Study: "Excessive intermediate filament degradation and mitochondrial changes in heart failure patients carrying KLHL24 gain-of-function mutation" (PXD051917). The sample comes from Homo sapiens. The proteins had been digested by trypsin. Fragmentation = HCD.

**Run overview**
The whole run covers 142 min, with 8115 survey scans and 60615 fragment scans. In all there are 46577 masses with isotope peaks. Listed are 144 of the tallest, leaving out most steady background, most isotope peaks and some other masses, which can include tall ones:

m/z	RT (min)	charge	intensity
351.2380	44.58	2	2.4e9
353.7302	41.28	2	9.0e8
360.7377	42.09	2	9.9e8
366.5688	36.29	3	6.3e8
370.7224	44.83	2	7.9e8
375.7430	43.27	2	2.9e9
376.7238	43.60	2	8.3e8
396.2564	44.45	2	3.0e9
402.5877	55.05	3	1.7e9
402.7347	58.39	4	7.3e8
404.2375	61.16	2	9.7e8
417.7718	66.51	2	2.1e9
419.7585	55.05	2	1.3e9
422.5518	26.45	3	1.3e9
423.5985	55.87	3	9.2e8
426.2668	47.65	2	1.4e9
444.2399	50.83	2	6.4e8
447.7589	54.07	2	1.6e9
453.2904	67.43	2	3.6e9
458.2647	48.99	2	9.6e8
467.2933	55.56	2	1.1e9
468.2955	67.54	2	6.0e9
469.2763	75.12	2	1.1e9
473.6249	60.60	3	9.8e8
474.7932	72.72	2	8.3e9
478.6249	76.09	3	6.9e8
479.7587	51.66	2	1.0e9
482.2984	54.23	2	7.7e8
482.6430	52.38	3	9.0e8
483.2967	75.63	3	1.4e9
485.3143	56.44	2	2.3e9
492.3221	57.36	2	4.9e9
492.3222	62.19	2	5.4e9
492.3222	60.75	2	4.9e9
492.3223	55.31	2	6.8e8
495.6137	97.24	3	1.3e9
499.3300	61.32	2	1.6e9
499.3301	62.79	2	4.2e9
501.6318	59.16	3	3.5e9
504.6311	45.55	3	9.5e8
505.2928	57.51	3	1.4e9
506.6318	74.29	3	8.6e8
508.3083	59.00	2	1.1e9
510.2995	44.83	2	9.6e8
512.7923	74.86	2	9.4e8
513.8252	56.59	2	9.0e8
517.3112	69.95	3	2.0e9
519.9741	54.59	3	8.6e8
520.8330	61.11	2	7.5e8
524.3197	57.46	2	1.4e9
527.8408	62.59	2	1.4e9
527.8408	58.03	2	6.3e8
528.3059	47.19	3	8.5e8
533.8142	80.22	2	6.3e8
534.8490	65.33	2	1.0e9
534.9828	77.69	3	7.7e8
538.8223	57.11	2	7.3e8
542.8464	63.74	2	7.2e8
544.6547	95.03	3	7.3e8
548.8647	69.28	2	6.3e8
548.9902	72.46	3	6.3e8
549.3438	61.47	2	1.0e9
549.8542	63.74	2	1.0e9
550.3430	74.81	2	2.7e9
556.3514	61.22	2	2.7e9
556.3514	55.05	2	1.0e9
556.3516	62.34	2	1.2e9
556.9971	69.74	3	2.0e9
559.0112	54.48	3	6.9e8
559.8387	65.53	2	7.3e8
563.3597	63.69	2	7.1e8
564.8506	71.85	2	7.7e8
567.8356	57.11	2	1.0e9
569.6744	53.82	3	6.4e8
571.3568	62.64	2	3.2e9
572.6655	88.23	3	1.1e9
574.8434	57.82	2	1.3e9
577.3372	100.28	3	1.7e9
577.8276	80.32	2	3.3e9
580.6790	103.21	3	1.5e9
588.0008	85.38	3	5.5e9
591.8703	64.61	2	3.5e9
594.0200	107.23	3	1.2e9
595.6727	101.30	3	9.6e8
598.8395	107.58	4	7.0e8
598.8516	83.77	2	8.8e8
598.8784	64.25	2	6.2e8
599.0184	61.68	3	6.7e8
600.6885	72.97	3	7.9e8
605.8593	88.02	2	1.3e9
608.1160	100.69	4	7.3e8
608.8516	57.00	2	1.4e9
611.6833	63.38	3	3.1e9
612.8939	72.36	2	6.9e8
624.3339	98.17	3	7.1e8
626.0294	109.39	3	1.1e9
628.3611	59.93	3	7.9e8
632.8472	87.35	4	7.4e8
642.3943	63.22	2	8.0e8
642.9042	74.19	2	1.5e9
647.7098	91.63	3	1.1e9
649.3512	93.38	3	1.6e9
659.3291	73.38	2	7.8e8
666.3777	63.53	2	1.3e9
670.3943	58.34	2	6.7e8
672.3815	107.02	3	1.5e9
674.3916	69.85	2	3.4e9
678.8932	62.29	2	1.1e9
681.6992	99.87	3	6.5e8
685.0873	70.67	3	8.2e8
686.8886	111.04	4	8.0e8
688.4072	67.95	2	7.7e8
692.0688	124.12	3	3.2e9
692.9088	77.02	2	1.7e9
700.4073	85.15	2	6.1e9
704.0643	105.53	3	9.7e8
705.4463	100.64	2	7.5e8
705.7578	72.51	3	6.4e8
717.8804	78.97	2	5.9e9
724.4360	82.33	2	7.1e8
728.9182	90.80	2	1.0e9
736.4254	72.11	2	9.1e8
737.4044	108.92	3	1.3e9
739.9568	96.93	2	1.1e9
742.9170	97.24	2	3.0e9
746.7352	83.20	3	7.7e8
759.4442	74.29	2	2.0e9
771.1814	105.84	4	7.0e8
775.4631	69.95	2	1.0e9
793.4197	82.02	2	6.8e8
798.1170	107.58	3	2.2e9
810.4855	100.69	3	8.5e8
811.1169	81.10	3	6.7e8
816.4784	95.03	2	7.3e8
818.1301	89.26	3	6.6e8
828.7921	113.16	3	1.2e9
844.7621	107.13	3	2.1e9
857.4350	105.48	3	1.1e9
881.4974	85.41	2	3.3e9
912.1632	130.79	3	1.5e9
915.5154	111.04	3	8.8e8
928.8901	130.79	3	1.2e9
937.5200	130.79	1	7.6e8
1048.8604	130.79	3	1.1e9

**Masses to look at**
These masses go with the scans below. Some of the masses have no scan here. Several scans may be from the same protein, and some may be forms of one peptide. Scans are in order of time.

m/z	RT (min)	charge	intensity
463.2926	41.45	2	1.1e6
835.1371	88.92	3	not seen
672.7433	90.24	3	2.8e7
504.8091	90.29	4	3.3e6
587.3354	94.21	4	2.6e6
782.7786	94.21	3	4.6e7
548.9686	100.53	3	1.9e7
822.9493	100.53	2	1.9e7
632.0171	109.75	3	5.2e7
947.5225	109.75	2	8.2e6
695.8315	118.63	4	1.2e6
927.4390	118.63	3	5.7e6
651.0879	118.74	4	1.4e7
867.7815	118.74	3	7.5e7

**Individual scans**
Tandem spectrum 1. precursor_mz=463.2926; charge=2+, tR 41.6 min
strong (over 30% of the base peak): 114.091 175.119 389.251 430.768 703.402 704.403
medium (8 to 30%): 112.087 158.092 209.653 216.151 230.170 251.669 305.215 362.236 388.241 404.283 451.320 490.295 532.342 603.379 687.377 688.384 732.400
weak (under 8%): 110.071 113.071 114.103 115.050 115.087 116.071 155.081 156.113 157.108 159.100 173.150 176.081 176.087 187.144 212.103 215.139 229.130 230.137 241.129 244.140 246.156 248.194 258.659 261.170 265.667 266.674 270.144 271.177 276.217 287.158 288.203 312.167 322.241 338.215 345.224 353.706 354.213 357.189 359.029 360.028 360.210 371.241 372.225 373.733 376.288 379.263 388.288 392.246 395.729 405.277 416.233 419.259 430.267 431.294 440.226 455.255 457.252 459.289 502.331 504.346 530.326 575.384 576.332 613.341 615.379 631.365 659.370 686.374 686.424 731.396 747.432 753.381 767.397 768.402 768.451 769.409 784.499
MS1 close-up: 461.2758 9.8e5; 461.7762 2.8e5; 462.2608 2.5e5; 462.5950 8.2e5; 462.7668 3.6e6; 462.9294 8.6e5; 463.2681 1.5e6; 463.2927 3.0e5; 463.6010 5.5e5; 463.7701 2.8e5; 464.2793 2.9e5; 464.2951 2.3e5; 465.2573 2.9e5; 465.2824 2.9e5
Fragment matches: none
First choice: unidentified

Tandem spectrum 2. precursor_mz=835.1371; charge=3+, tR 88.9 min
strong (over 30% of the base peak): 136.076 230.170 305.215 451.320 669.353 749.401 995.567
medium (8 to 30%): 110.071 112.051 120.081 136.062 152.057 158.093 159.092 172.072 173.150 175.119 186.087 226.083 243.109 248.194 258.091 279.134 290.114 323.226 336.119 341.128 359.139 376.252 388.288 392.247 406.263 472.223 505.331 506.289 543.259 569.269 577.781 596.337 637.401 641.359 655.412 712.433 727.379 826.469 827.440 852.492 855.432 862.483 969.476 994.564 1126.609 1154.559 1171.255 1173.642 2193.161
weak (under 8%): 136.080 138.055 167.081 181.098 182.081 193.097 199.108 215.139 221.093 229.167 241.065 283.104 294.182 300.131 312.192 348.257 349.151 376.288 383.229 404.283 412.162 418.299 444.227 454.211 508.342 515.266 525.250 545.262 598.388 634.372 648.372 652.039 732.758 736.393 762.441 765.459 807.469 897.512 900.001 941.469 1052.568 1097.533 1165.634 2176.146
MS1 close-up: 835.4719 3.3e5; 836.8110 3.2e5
Fragment matches: 451.320: y1, 637.401: y2, 765.459: y3, 383.229: y3(2+), 852.492: y4, 406.263: b1, 505.331: b2, 634.372: b3, 749.401: b4, 862.483: b5, 826.469: b9(2+), 159.092: immonium W, 305.215: cleaved tag
First choice: [TMTpro]-TVEDLK[TMTpro]NNESQWK[TMTpro]
Chance of being right: 0.99
Runners-up: none found
Protein: Ubiquitin conjugation factor E4 B (UBE4B, O95155)

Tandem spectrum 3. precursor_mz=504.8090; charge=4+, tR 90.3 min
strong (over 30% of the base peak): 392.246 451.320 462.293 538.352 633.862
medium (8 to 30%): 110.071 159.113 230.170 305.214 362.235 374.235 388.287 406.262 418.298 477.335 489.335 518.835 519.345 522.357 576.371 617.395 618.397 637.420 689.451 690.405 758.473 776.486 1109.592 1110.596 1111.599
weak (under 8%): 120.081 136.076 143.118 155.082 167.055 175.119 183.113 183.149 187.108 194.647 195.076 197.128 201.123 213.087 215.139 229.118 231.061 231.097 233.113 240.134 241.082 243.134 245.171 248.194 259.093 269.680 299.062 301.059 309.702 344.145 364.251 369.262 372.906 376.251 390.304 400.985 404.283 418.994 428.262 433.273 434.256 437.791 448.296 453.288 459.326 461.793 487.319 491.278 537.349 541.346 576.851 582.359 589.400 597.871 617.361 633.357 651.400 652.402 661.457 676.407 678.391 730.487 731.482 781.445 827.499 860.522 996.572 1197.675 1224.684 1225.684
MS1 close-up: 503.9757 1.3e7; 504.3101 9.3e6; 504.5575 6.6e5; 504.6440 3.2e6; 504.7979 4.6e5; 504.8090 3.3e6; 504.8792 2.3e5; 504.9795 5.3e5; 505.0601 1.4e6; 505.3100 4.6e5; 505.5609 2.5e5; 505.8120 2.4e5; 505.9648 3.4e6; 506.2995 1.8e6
Fragment matches: 451.320: y1, 538.352: y2, 269.680: y2(2+), 637.420: y3, 433.273: y5(2+), 362.235: b1, 491.278: b2, 462.293: b3(2+), 518.835: b4(2+), 633.862: b6(2+), 690.405: b7(2+), 453.288: b3-H2O(2+), 344.145: internal LDD, 305.214: cleaved tag
First choice: [TMTpro]-GEK[TMTpro]LDDLVSK[TMTpro]
Chance of being right: 0.99
Runners-up: none found
Protein: Synaptobrevin homolog YKT6 (YKT6, O15498)

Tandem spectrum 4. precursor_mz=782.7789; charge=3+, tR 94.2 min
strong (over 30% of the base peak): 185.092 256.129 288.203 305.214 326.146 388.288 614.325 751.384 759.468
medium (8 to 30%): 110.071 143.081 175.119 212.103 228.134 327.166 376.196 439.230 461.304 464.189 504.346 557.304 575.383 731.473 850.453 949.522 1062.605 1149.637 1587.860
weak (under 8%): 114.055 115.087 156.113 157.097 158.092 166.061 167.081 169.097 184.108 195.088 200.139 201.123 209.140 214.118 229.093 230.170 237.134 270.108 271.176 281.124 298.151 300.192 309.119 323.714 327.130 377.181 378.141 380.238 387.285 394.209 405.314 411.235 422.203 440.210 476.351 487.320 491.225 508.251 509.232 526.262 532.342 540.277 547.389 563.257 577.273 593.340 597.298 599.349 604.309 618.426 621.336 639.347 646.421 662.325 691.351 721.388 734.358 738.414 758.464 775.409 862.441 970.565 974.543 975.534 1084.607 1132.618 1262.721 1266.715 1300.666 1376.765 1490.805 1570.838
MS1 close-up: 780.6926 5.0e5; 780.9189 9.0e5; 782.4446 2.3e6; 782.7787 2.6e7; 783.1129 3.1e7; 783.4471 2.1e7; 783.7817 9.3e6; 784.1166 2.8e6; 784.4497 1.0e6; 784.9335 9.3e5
Fragment matches: 175.119: y1, 288.203: y2, 557.304: y5, 614.325: y6, 751.384: y7, 376.196: y7(2+), 850.453: y8, 949.522: y9, 1062.605: y10, 1149.637: y11, 1262.721: y12, 1376.765: y13, 1490.805: y14, 1587.860: y15, 114.055: b1, 185.092: b2, 256.129: b3, 327.166: b4, 759.468: b5, 380.238: b5(2+), 970.565: b7, 1084.607: b8, 599.349: b9(2+), 158.092: y1-NH3, 271.176: y2-NH3, 540.277: y5-NH3, 597.298: y6-NH3, 734.358: y7-NH3, 1132.618: y11-NH3, 1570.838: y15-NH3, 167.081: b2-H2O, 1266.715: b10-H2O, 157.097: a2, 228.134: a3, 731.473: a5, 115.087: internal AA-CO, 143.081: internal AA, 184.108: internal PN-CO, 195.088: internal HG, 201.123: internal LS, 209.140: internal VH-CO, 212.103: internal PN, 214.118: internal AAA, 229.093: internal NN, 237.134: internal VH, 270.108: internal PGD, 300.192: internal SLV, 326.146: internal PNN, 327.130: internal GPGD, 439.230: internal PNNL, 476.351: internal AK[TMTpro]-CO, 504.346: internal AK[TMTpro], 526.262: internal PNNLS, 575.383: internal AAK[TMTpro], 639.347: internal PNNLSL, 646.421: internal AAAK[TMTpro], 110.071: immonium H, 305.214: cleaved tag
First choice: [Acetyl]-AAAAK[TMTpro]PNNLSLVVHGPGDLR
Chance of being right: 0.99
Runners-up: none found
Protein: Sorbitol dehydrogenase (SORD, Q00796)

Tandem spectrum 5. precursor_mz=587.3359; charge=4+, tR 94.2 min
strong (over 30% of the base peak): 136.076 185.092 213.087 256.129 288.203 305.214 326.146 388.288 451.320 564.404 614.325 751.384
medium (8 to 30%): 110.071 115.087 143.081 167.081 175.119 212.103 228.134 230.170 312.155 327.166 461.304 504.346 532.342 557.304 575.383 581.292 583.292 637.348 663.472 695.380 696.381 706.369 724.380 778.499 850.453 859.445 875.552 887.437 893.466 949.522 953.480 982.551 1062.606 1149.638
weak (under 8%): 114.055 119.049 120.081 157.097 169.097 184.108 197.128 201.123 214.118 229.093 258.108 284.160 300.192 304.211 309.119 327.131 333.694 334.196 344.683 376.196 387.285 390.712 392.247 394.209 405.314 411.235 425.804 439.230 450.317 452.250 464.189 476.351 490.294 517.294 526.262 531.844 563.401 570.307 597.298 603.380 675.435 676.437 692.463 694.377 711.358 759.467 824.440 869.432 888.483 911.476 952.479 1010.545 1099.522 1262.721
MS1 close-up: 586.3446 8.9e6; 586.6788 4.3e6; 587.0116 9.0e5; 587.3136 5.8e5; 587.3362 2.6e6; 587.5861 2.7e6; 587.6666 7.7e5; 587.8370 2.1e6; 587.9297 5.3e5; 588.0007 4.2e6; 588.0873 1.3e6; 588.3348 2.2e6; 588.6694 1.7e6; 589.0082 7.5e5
The same neutral mass as scan 4, in a different charge state and at about the same time. The peaks in common include scan 4's y6, y7, y7(2+), y8, y9, y10, y11 and y12.
Fragment matches: 175.119: y1, 288.203: y2, 557.304: y5, 614.325: y6, 751.384: y7, 376.196: y7(2+), 850.453: y8, 949.522: y9, 1062.606: y10, 1149.638: y11, 1262.721: y12, 114.055: b1, 185.092: b2, 256.129: b3, 327.166: b4, 759.467: b5, 597.298: y6-NH3, 167.081: b2-H2O, 157.097: a2, 228.134: a3, 212.103: internal GPG, 214.118: internal AAA, 300.192: internal SLV, 326.146: internal PNN, 327.131: internal GPGD, 439.230: internal PNNL, 526.262: internal PNNLS, 575.383: internal AAK[TMTpro], 110.071: immonium H, 305.214: cleaved tag
First choice: [Acetyl]-AAAAK[TMTpro]PNNLSLVVHGPGDLR
Chance of being right: 0.99
Runners-up: none found
Protein: Sorbitol dehydrogenase (SORD, Q00796)
Probable co-eluting peptide: [TMTpro]-SSGTSYPDVLK[TMTpro] (3+), giving 451.320: y1, 564.404: y2, 637.348: b4, 663.472: y3, 724.380: b5, 778.499: y4, 875.552: y5, 887.437: b6, 1099.522: b8

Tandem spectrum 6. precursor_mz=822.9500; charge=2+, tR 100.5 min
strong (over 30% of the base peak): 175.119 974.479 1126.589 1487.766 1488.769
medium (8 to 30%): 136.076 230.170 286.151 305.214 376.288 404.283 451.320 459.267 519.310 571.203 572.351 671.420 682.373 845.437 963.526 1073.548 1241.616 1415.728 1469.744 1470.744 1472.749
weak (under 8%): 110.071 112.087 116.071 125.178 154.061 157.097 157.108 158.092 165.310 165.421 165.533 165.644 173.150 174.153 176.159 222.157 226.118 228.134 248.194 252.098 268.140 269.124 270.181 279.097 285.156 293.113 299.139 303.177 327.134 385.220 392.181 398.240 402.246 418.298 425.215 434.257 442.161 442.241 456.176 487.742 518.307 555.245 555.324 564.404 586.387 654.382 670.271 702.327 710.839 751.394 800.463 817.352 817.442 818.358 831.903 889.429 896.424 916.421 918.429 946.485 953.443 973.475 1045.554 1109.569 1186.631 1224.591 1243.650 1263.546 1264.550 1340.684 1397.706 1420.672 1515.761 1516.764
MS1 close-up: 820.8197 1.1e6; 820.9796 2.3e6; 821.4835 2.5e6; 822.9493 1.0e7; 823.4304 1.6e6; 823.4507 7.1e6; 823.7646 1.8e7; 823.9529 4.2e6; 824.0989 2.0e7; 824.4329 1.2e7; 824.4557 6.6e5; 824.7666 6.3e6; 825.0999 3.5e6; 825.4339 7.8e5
Fragment matches: 175.119: y1, 303.177: y2, 402.246: y3, 459.267: y4, 572.351: y5, 671.420: y6, 800.463: y7, 963.526: y8, 1126.589: y9, 1241.616: y10, 404.283: b1, 519.310: b2, 682.373: b3, 845.437: b4, 974.479: b5, 1073.548: b6, 1186.631: b7, 1243.650: b8, 157.108: y1-H2O, 158.092: y1-NH3, 286.151: y2-NH3, 385.220: y3-NH3, 442.241: y4-NH3, 555.324: y5-NH3, 1109.569: y9-NH3, 1224.591: y10-NH3, 376.288: a1, 654.382: a3, 817.442: a4, 946.485: a5, 1045.554: a6, 157.097: internal GV, 228.134: internal VQ, 270.181: internal VLG, 279.097: internal DY, 285.156: internal GVQ, 293.113: internal YE, 299.139: internal YY-CO, 327.134: internal YY, 392.181: internal YEV, 398.240: internal LGVQ, 442.161: internal DYY, 456.176: internal YYE, 555.245: internal YYEV, 571.203: internal DYYE, 112.087: immonium R-NH3, 136.076: immonium Y, 305.214: cleaved tag
First choice: [TMTpro]-VDYYEVLGVQR
Chance of being right: 0.99
Runners-up: none found
Protein: DnaJ homolog subfamily B member 6 (DNAJB6, O75190)

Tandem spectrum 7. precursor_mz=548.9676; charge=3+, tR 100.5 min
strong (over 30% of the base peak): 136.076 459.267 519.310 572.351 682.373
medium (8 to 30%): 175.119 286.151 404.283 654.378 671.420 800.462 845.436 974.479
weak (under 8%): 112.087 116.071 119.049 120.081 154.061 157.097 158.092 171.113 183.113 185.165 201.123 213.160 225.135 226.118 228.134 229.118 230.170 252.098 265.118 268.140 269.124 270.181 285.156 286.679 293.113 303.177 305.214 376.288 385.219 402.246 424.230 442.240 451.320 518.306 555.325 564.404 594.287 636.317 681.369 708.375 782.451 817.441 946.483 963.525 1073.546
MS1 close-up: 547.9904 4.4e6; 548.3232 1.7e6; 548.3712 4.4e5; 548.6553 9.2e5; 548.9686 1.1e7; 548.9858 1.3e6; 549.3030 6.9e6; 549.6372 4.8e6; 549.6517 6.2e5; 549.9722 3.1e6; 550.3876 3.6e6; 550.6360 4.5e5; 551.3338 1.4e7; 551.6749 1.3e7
Same neutral mass as scan 6, in a different charge state and at about the same time. The peaks in common include that scan's y1, y2, y3, y4, y5, y6, y7 and y8.
Fragment matches: 175.119: y1, 303.177: y2, 402.246: y3, 459.267: y4, 572.351: y5, 286.679: y5(2+), 671.420: y6, 800.462: y7, 963.525: y8, 404.283: b1, 519.310: b2, 682.373: b3, 845.436: b4, 974.479: b5, 1073.546: b6, 158.092: y1-NH3, 286.151: y2-NH3, 385.219: y3-NH3, 442.240: y4-NH3, 555.325: y5-NH3, 782.451: y7-H2O, 376.288: a1, 654.378: a3, 817.441: a4, 946.483: a5, 157.097: internal GV, 171.113: internal LG, 185.165: internal VL-CO, 201.123: internal EV-CO, 213.160: internal VL, 228.134: internal VQ, 229.118: internal EV, 265.118: internal YE-CO, 270.181: internal VLG, 285.156: internal GVQ, 293.113: internal YE, 112.087: immonium R-NH3, 136.076: immonium Y, 305.214: cleaved tag
First choice: [TMTpro]-VDYYEVLGVQR
Chance of being right: 0.99
Runners-up: none found
Protein: DnaJ homolog subfamily B member 6 (DNAJB6, O75190)

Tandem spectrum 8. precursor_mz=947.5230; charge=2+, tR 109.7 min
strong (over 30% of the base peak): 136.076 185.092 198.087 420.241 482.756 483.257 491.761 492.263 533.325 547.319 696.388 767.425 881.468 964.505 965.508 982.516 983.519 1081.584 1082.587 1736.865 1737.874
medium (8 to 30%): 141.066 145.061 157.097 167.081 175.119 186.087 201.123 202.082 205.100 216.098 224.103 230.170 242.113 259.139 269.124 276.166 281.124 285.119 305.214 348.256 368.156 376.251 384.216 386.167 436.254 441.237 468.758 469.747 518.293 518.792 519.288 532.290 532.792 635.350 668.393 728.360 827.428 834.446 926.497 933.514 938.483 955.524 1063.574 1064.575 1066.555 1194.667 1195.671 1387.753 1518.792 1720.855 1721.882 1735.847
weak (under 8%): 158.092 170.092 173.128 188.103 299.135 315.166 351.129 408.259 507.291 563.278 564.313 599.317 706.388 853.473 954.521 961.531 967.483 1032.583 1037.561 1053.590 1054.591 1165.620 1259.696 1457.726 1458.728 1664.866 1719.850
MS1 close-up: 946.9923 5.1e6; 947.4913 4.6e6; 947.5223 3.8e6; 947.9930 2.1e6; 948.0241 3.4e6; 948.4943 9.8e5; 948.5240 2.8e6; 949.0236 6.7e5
Fragment matches: 175.119: y1, 276.166: y2, 547.319: y5, 961.531: y9, 1259.696: y12, 1387.753: y14, 1518.792: y15, 376.251: b1, 507.291: b2, 564.313: b3, 635.350: b4, 706.388: b5, 834.446: b6, 933.514: b7, 1032.583: b8, 158.092: y1-NH3, 259.139: y2-NH3, 348.256: a1, 305.214: cleaved tag
First choice: [TMTpro]-AMGAAQVVVTDLSATR
Chance of being right: 0.90
Runners-up: none found
Protein: Sorbitol dehydrogenase (SORD, Q00796)
Probable co-eluting peptide: [TMTpro]-MYEVVYQIGTETR (2+), giving 563.278: y5, 599.317: b2, 728.360: b3, 827.428: b4, 926.497: b5, 967.483: y8, 1066.555: y9, 1165.620: y10, 1457.726: y12

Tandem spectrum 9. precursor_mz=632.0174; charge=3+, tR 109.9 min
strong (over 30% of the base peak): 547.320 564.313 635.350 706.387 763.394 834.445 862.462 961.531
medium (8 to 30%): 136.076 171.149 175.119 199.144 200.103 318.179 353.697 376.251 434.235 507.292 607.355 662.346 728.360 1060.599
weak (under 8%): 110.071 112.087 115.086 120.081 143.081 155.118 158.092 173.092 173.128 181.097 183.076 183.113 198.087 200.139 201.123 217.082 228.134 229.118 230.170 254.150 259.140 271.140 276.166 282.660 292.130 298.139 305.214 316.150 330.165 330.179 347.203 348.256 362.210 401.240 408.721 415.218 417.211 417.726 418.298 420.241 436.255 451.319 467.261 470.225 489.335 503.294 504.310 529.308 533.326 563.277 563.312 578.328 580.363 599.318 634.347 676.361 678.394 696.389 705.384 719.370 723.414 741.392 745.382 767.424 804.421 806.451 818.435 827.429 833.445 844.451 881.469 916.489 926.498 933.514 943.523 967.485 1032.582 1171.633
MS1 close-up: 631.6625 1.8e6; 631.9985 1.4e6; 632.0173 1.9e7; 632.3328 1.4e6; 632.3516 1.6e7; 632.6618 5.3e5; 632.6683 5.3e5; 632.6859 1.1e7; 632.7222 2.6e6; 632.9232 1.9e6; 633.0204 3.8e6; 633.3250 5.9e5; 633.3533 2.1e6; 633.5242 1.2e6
The same neutral mass as scan 8, at another charge and at about the same time. Recurring here: that scan's b5, b6, b7, b8, y1, y2, y5 and y9.
Fragment matches: 175.119: y1, 276.166: y2, 347.203: y3, 434.235: y4, 547.320: y5, 662.346: y6, 763.394: y7, 862.462: y8, 961.531: y9, 1060.599: y10, 376.251: b1, 507.292: b2, 564.313: b3, 635.350: b4, 706.387: b5, 834.445: b6, 933.514: b7, 1032.582: b8, 158.092: y1-NH3, 259.140: y2-NH3, 330.179: y3-NH3, 417.211: y4-NH3, 529.308: y5-H2O, 745.382: y7-H2O, 844.451: y8-H2O, 943.523: y9-H2O, 1171.633: y11-NH3, 916.489: b7-NH3, 348.256: a1, 607.355: a4, 678.394: a5, 806.451: a6, 115.086: internal AA-CO, 143.081: internal AA, 171.149: internal VV-CO, 173.092: internal AT, 173.128: internal VT-CO, 183.113: internal VT-H2O, 199.144: internal VV, 200.103: internal AQ, 200.139: internal QV-CO, 201.123: internal VT, 217.082: internal TD, 228.134: internal QV, 229.118: internal DL, 271.140: internal AAQ, 298.139: internal VTD-H2O, 316.150: internal VTD, 330.165: internal TDL, 415.218: internal VVTD, 112.087: immonium R-NH3, 305.214: cleaved tag
First choice: [TMTpro]-AMGAAQVVVTDLSATR
Chance of being right: 0.99
Runners-up: none found
Protein: Sorbitol dehydrogenase (SORD, Q00796)
Probable co-eluting peptide: [TMTpro]-MYEVVYQIGTETR (3+), giving 563.277: y5, 599.318: b2, 676.361: y6, 728.360: b3, 804.421: y7, 827.429: b4, 926.498: b5, 967.485: y8

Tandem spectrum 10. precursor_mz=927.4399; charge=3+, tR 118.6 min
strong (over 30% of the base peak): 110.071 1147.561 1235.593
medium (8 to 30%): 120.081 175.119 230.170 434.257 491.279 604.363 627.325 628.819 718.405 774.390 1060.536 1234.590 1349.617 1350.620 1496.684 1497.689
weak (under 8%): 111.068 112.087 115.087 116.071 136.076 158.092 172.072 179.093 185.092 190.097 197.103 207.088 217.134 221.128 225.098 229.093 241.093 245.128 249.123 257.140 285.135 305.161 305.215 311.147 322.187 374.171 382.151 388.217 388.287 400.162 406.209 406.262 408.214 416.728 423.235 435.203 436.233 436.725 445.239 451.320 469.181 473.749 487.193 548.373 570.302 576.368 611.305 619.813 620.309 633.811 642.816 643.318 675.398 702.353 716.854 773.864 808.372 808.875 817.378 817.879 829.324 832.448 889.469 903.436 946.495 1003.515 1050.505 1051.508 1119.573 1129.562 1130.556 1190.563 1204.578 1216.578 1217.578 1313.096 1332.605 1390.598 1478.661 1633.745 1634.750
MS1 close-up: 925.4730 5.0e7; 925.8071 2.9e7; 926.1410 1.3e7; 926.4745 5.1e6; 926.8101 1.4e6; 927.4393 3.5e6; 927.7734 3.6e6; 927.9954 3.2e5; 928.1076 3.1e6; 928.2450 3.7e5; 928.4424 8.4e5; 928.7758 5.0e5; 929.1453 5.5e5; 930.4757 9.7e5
Fragment matches: 175.119: y1, 322.187: y2, 423.235: y3, 570.302: y4, 627.325: y5, 774.390: y6, 903.436: y7, 1050.505: y8, 1234.590: y10, 1349.617: y11, 1496.684: y12, 434.257: b1, 491.279: b2, 604.363: b3, 718.405: b4, 832.448: b6, 889.469: b7, 946.495: b8, 1003.515: b9, 1060.536: b10, 1147.561: b11, 642.816: b12(2+), 773.864: b14(2+), 1633.745: b15, 817.378: b15(2+), 158.092: y1-NH3, 305.161: y2-NH3, 406.209: y3-NH3, 1216.578: y10-H2O, 1478.661: y12-H2O, 1129.562: b11-H2O, 633.811: b12-H2O(2+), 808.372: b15-H2O(2+), 406.262: a1, 576.368: a3, 1119.573: a11, 172.072: internal NG, 185.092: internal SP, 197.103: internal SH-CO, 207.088: internal SH-H2O, 217.134: internal PF-CO, 221.128: internal FT-CO, 225.098: internal SH, 229.093: internal NGG, 245.128: internal PF, 249.123: internal FT, 257.140: internal HF-CO, 285.135: internal HF, 374.171: internal PFE, 400.162: internal HFD, 487.193: internal SHFD, 110.071: immonium H, 112.087: immonium R-NH3, 120.081: immonium F, 305.215: cleaved tag, 643.318: b12(2+) isotope, 808.875: b15-H2O(2+) isotope, 817.879: b15(2+) isotope, 1051.508: y8 isotope, 1130.556: b11-H2O isotope, 1217.578: y10-H2O isotope, 1235.593: y10 isotope, 1350.620: y11 isotope, 1497.689: y12 isotope, 1634.750: b15 isotope
First choice: [TMTpro]-EGLNGGGGGGSHFDSPFEFGFTFR
Chance of being right: 0.99
Runners-up: none found
Protein: DnaJ homolog subfamily B member 6 (DNAJB6, O75190)

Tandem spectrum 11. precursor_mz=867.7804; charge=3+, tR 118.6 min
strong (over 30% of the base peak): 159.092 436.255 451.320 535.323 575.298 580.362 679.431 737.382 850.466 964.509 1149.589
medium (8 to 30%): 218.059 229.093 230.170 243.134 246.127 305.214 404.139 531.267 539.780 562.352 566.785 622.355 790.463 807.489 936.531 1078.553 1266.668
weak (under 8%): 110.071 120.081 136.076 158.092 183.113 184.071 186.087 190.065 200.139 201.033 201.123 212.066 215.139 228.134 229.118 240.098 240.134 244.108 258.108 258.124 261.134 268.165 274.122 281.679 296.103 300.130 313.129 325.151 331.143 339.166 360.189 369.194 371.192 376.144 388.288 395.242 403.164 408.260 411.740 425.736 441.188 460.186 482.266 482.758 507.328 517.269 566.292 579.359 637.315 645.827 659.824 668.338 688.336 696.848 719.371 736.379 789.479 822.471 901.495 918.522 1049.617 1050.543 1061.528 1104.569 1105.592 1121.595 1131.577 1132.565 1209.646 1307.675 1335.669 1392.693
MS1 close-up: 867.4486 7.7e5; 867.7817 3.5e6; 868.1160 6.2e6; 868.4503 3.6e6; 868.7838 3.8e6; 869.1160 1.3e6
Fragment matches: 451.320: y1, 580.362: y2, 679.431: y3, 807.489: y4, 936.531: y5, 1049.617: y6, 1209.646: y7, 1266.668: y8, 436.255: b1, 535.323: b2, 622.355: b3, 737.382: b4, 850.466: b5, 964.509: b6, 1078.553: b7, 1149.589: b8, 1335.669: b9, 1392.693: b10, 562.352: y2-H2O, 281.679: y2-H2O(2+), 789.479: y4-H2O, 790.463: y4-NH3, 395.242: y4-H2O(2+), 918.522: y5-H2O, 719.371: b4-H2O, 1061.528: b7-NH3, 1131.577: b8-H2O, 1132.565: b8-NH3, 408.260: a1, 507.328: a2, 822.471: a5, 1121.595: a8, 1307.675: a9, 158.092: internal NA-CO, 186.087: internal NA, 190.065: internal GC[Carbamidomethyl]-CO, 200.139: internal IN-CO, 201.123: internal DI-CO, 215.139: internal LE-CO, 218.059: internal GC[Carbamidomethyl], 228.134: internal IN, 229.093: internal NN, 229.118: internal DI, 240.098: internal EQ-H2O, 243.134: internal LE, 244.108: internal WG, 246.127: internal C[Carbamidomethyl]L-CO, 258.108: internal EQ, 258.124: internal AW, 274.122: internal C[Carbamidomethyl]L, 300.130: internal NNA, 331.143: internal GC[Carbamidomethyl]L, 371.192: internal LEQ, 403.164: internal C[Carbamidomethyl]LE, 404.139: internal WGC[Carbamidomethyl], 460.186: internal GC[Carbamidomethyl]LE, 159.092: immonium W, 305.214: cleaved tag
First choice: [TMTpro]-MVSDINNAWGC[Carbamidomethyl]LEQVEK[TMTpro]
Chance of being right: 0.99
Runners-up: none found
Protein: Alpha-actinin-1 (ACTN1, P12814)

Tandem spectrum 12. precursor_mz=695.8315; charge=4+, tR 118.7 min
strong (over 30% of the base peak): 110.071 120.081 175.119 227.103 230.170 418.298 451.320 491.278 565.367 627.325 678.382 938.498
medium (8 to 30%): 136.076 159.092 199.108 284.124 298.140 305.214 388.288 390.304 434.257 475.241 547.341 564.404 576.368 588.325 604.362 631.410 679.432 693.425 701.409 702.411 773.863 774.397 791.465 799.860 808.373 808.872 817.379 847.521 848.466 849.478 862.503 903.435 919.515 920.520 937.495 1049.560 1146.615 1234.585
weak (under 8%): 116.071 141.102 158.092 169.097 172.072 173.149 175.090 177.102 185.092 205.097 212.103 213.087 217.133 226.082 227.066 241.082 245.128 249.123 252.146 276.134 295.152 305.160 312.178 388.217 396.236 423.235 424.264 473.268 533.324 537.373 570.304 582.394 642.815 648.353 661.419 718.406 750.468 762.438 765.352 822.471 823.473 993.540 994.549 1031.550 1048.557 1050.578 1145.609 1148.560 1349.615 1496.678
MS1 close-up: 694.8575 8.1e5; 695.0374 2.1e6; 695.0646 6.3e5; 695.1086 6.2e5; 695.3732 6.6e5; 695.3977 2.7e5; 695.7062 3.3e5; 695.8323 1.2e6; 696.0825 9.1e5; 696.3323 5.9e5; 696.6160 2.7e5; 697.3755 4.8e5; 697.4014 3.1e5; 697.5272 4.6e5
The same neutral mass as scan 10, at another charge and at about the same time. Recurring here: that scan's y3, y4, y5, y6, y7, y10, y11 and y12.
Fragment matches: 175.119: y1, 423.235: y3, 570.304: y4, 627.325: y5, 774.397: y6, 903.435: y7, 1234.585: y10, 1349.615: y11, 1496.678: y12, 434.257: b1, 491.278: b2, 604.362: b3, 718.406: b4, 642.815: b12(2+), 773.863: b14(2+), 817.379: b15(2+), 158.092: y1-NH3, 305.160: y2-NH3, 473.268: b2-H2O, 765.352: b14-NH3(2+), 808.373: b15-H2O(2+), 808.872: b15-NH3(2+), 576.368: a3, 172.072: internal GGG, 110.071: immonium H, 120.081: immonium F, 305.214: cleaved tag
First choice: [TMTpro]-EGLNGGGGGGSHFDSPFEFGFTFR
Chance of being right: 0.99
Runners-up: none found
Protein: DnaJ homolog subfamily B member 6 (DNAJB6, O75190)
Probable co-eluting peptide: [TMTpro]-LFQEDPEAFLLYHR (3+), giving 312.178: y2, 475.241: y3, 565.367: b2, 588.325: y4, 693.425: b3, 701.409: y5, 822.471: b4, 919.515: y7, 937.495: b5, 1048.557: y8, 1145.609: y9

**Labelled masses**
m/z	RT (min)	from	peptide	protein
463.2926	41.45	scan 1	unknown	-
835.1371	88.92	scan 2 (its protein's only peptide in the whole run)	[TMTpro]-TVEDLK[TMTpro]NNESQWK[TMTpro]	UBE4B (rests on one peptide)
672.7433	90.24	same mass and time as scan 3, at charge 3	[TMTpro]-GEK[TMTpro]LDDLVSK[TMTpro]	YKT6
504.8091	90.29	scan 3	[TMTpro]-GEK[TMTpro]LDDLVSK[TMTpro]	YKT6
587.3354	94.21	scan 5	[Acetyl]-AAAAK[TMTpro]PNNLSLVVHGPGDLR	SORD
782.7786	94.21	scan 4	[Acetyl]-AAAAK[TMTpro]PNNLSLVVHGPGDLR	SORD
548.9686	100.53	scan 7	[TMTpro]-VDYYEVLGVQR	DNAJB6
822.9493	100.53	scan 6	[TMTpro]-VDYYEVLGVQR	DNAJB6
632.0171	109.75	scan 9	[TMTpro]-AMGAAQVVVTDLSATR	SORD
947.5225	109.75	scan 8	[TMTpro]-AMGAAQVVVTDLSATR	SORD
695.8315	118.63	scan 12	[TMTpro]-EGLNGGGGGGSHFDSPFEFGFTFR	DNAJB6
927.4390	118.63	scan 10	[TMTpro]-EGLNGGGGGGSHFDSPFEFGFTFR	DNAJB6
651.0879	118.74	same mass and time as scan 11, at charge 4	[TMTpro]-MVSDINNAWGC[Carbamidomethyl]LEQVEK[TMTpro]	ACTN1
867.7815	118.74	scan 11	[TMTpro]-MVSDINNAWGC[Carbamidomethyl]LEQVEK[TMTpro]	ACTN1

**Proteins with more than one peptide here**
- Scans 4, 5, 8 and 9: 2 peptides of Sorbitol dehydrogenase (SORD, Q00796). These scans cover residues 2-21 and 194-209 of its 357 residues.
- Scans 6, 7, 10 and 12: 2 peptides of DnaJ homolog subfamily B member 6 (DNAJB6, O75190). These scans cover residues 2-12 and 71-94 of its 326 residues.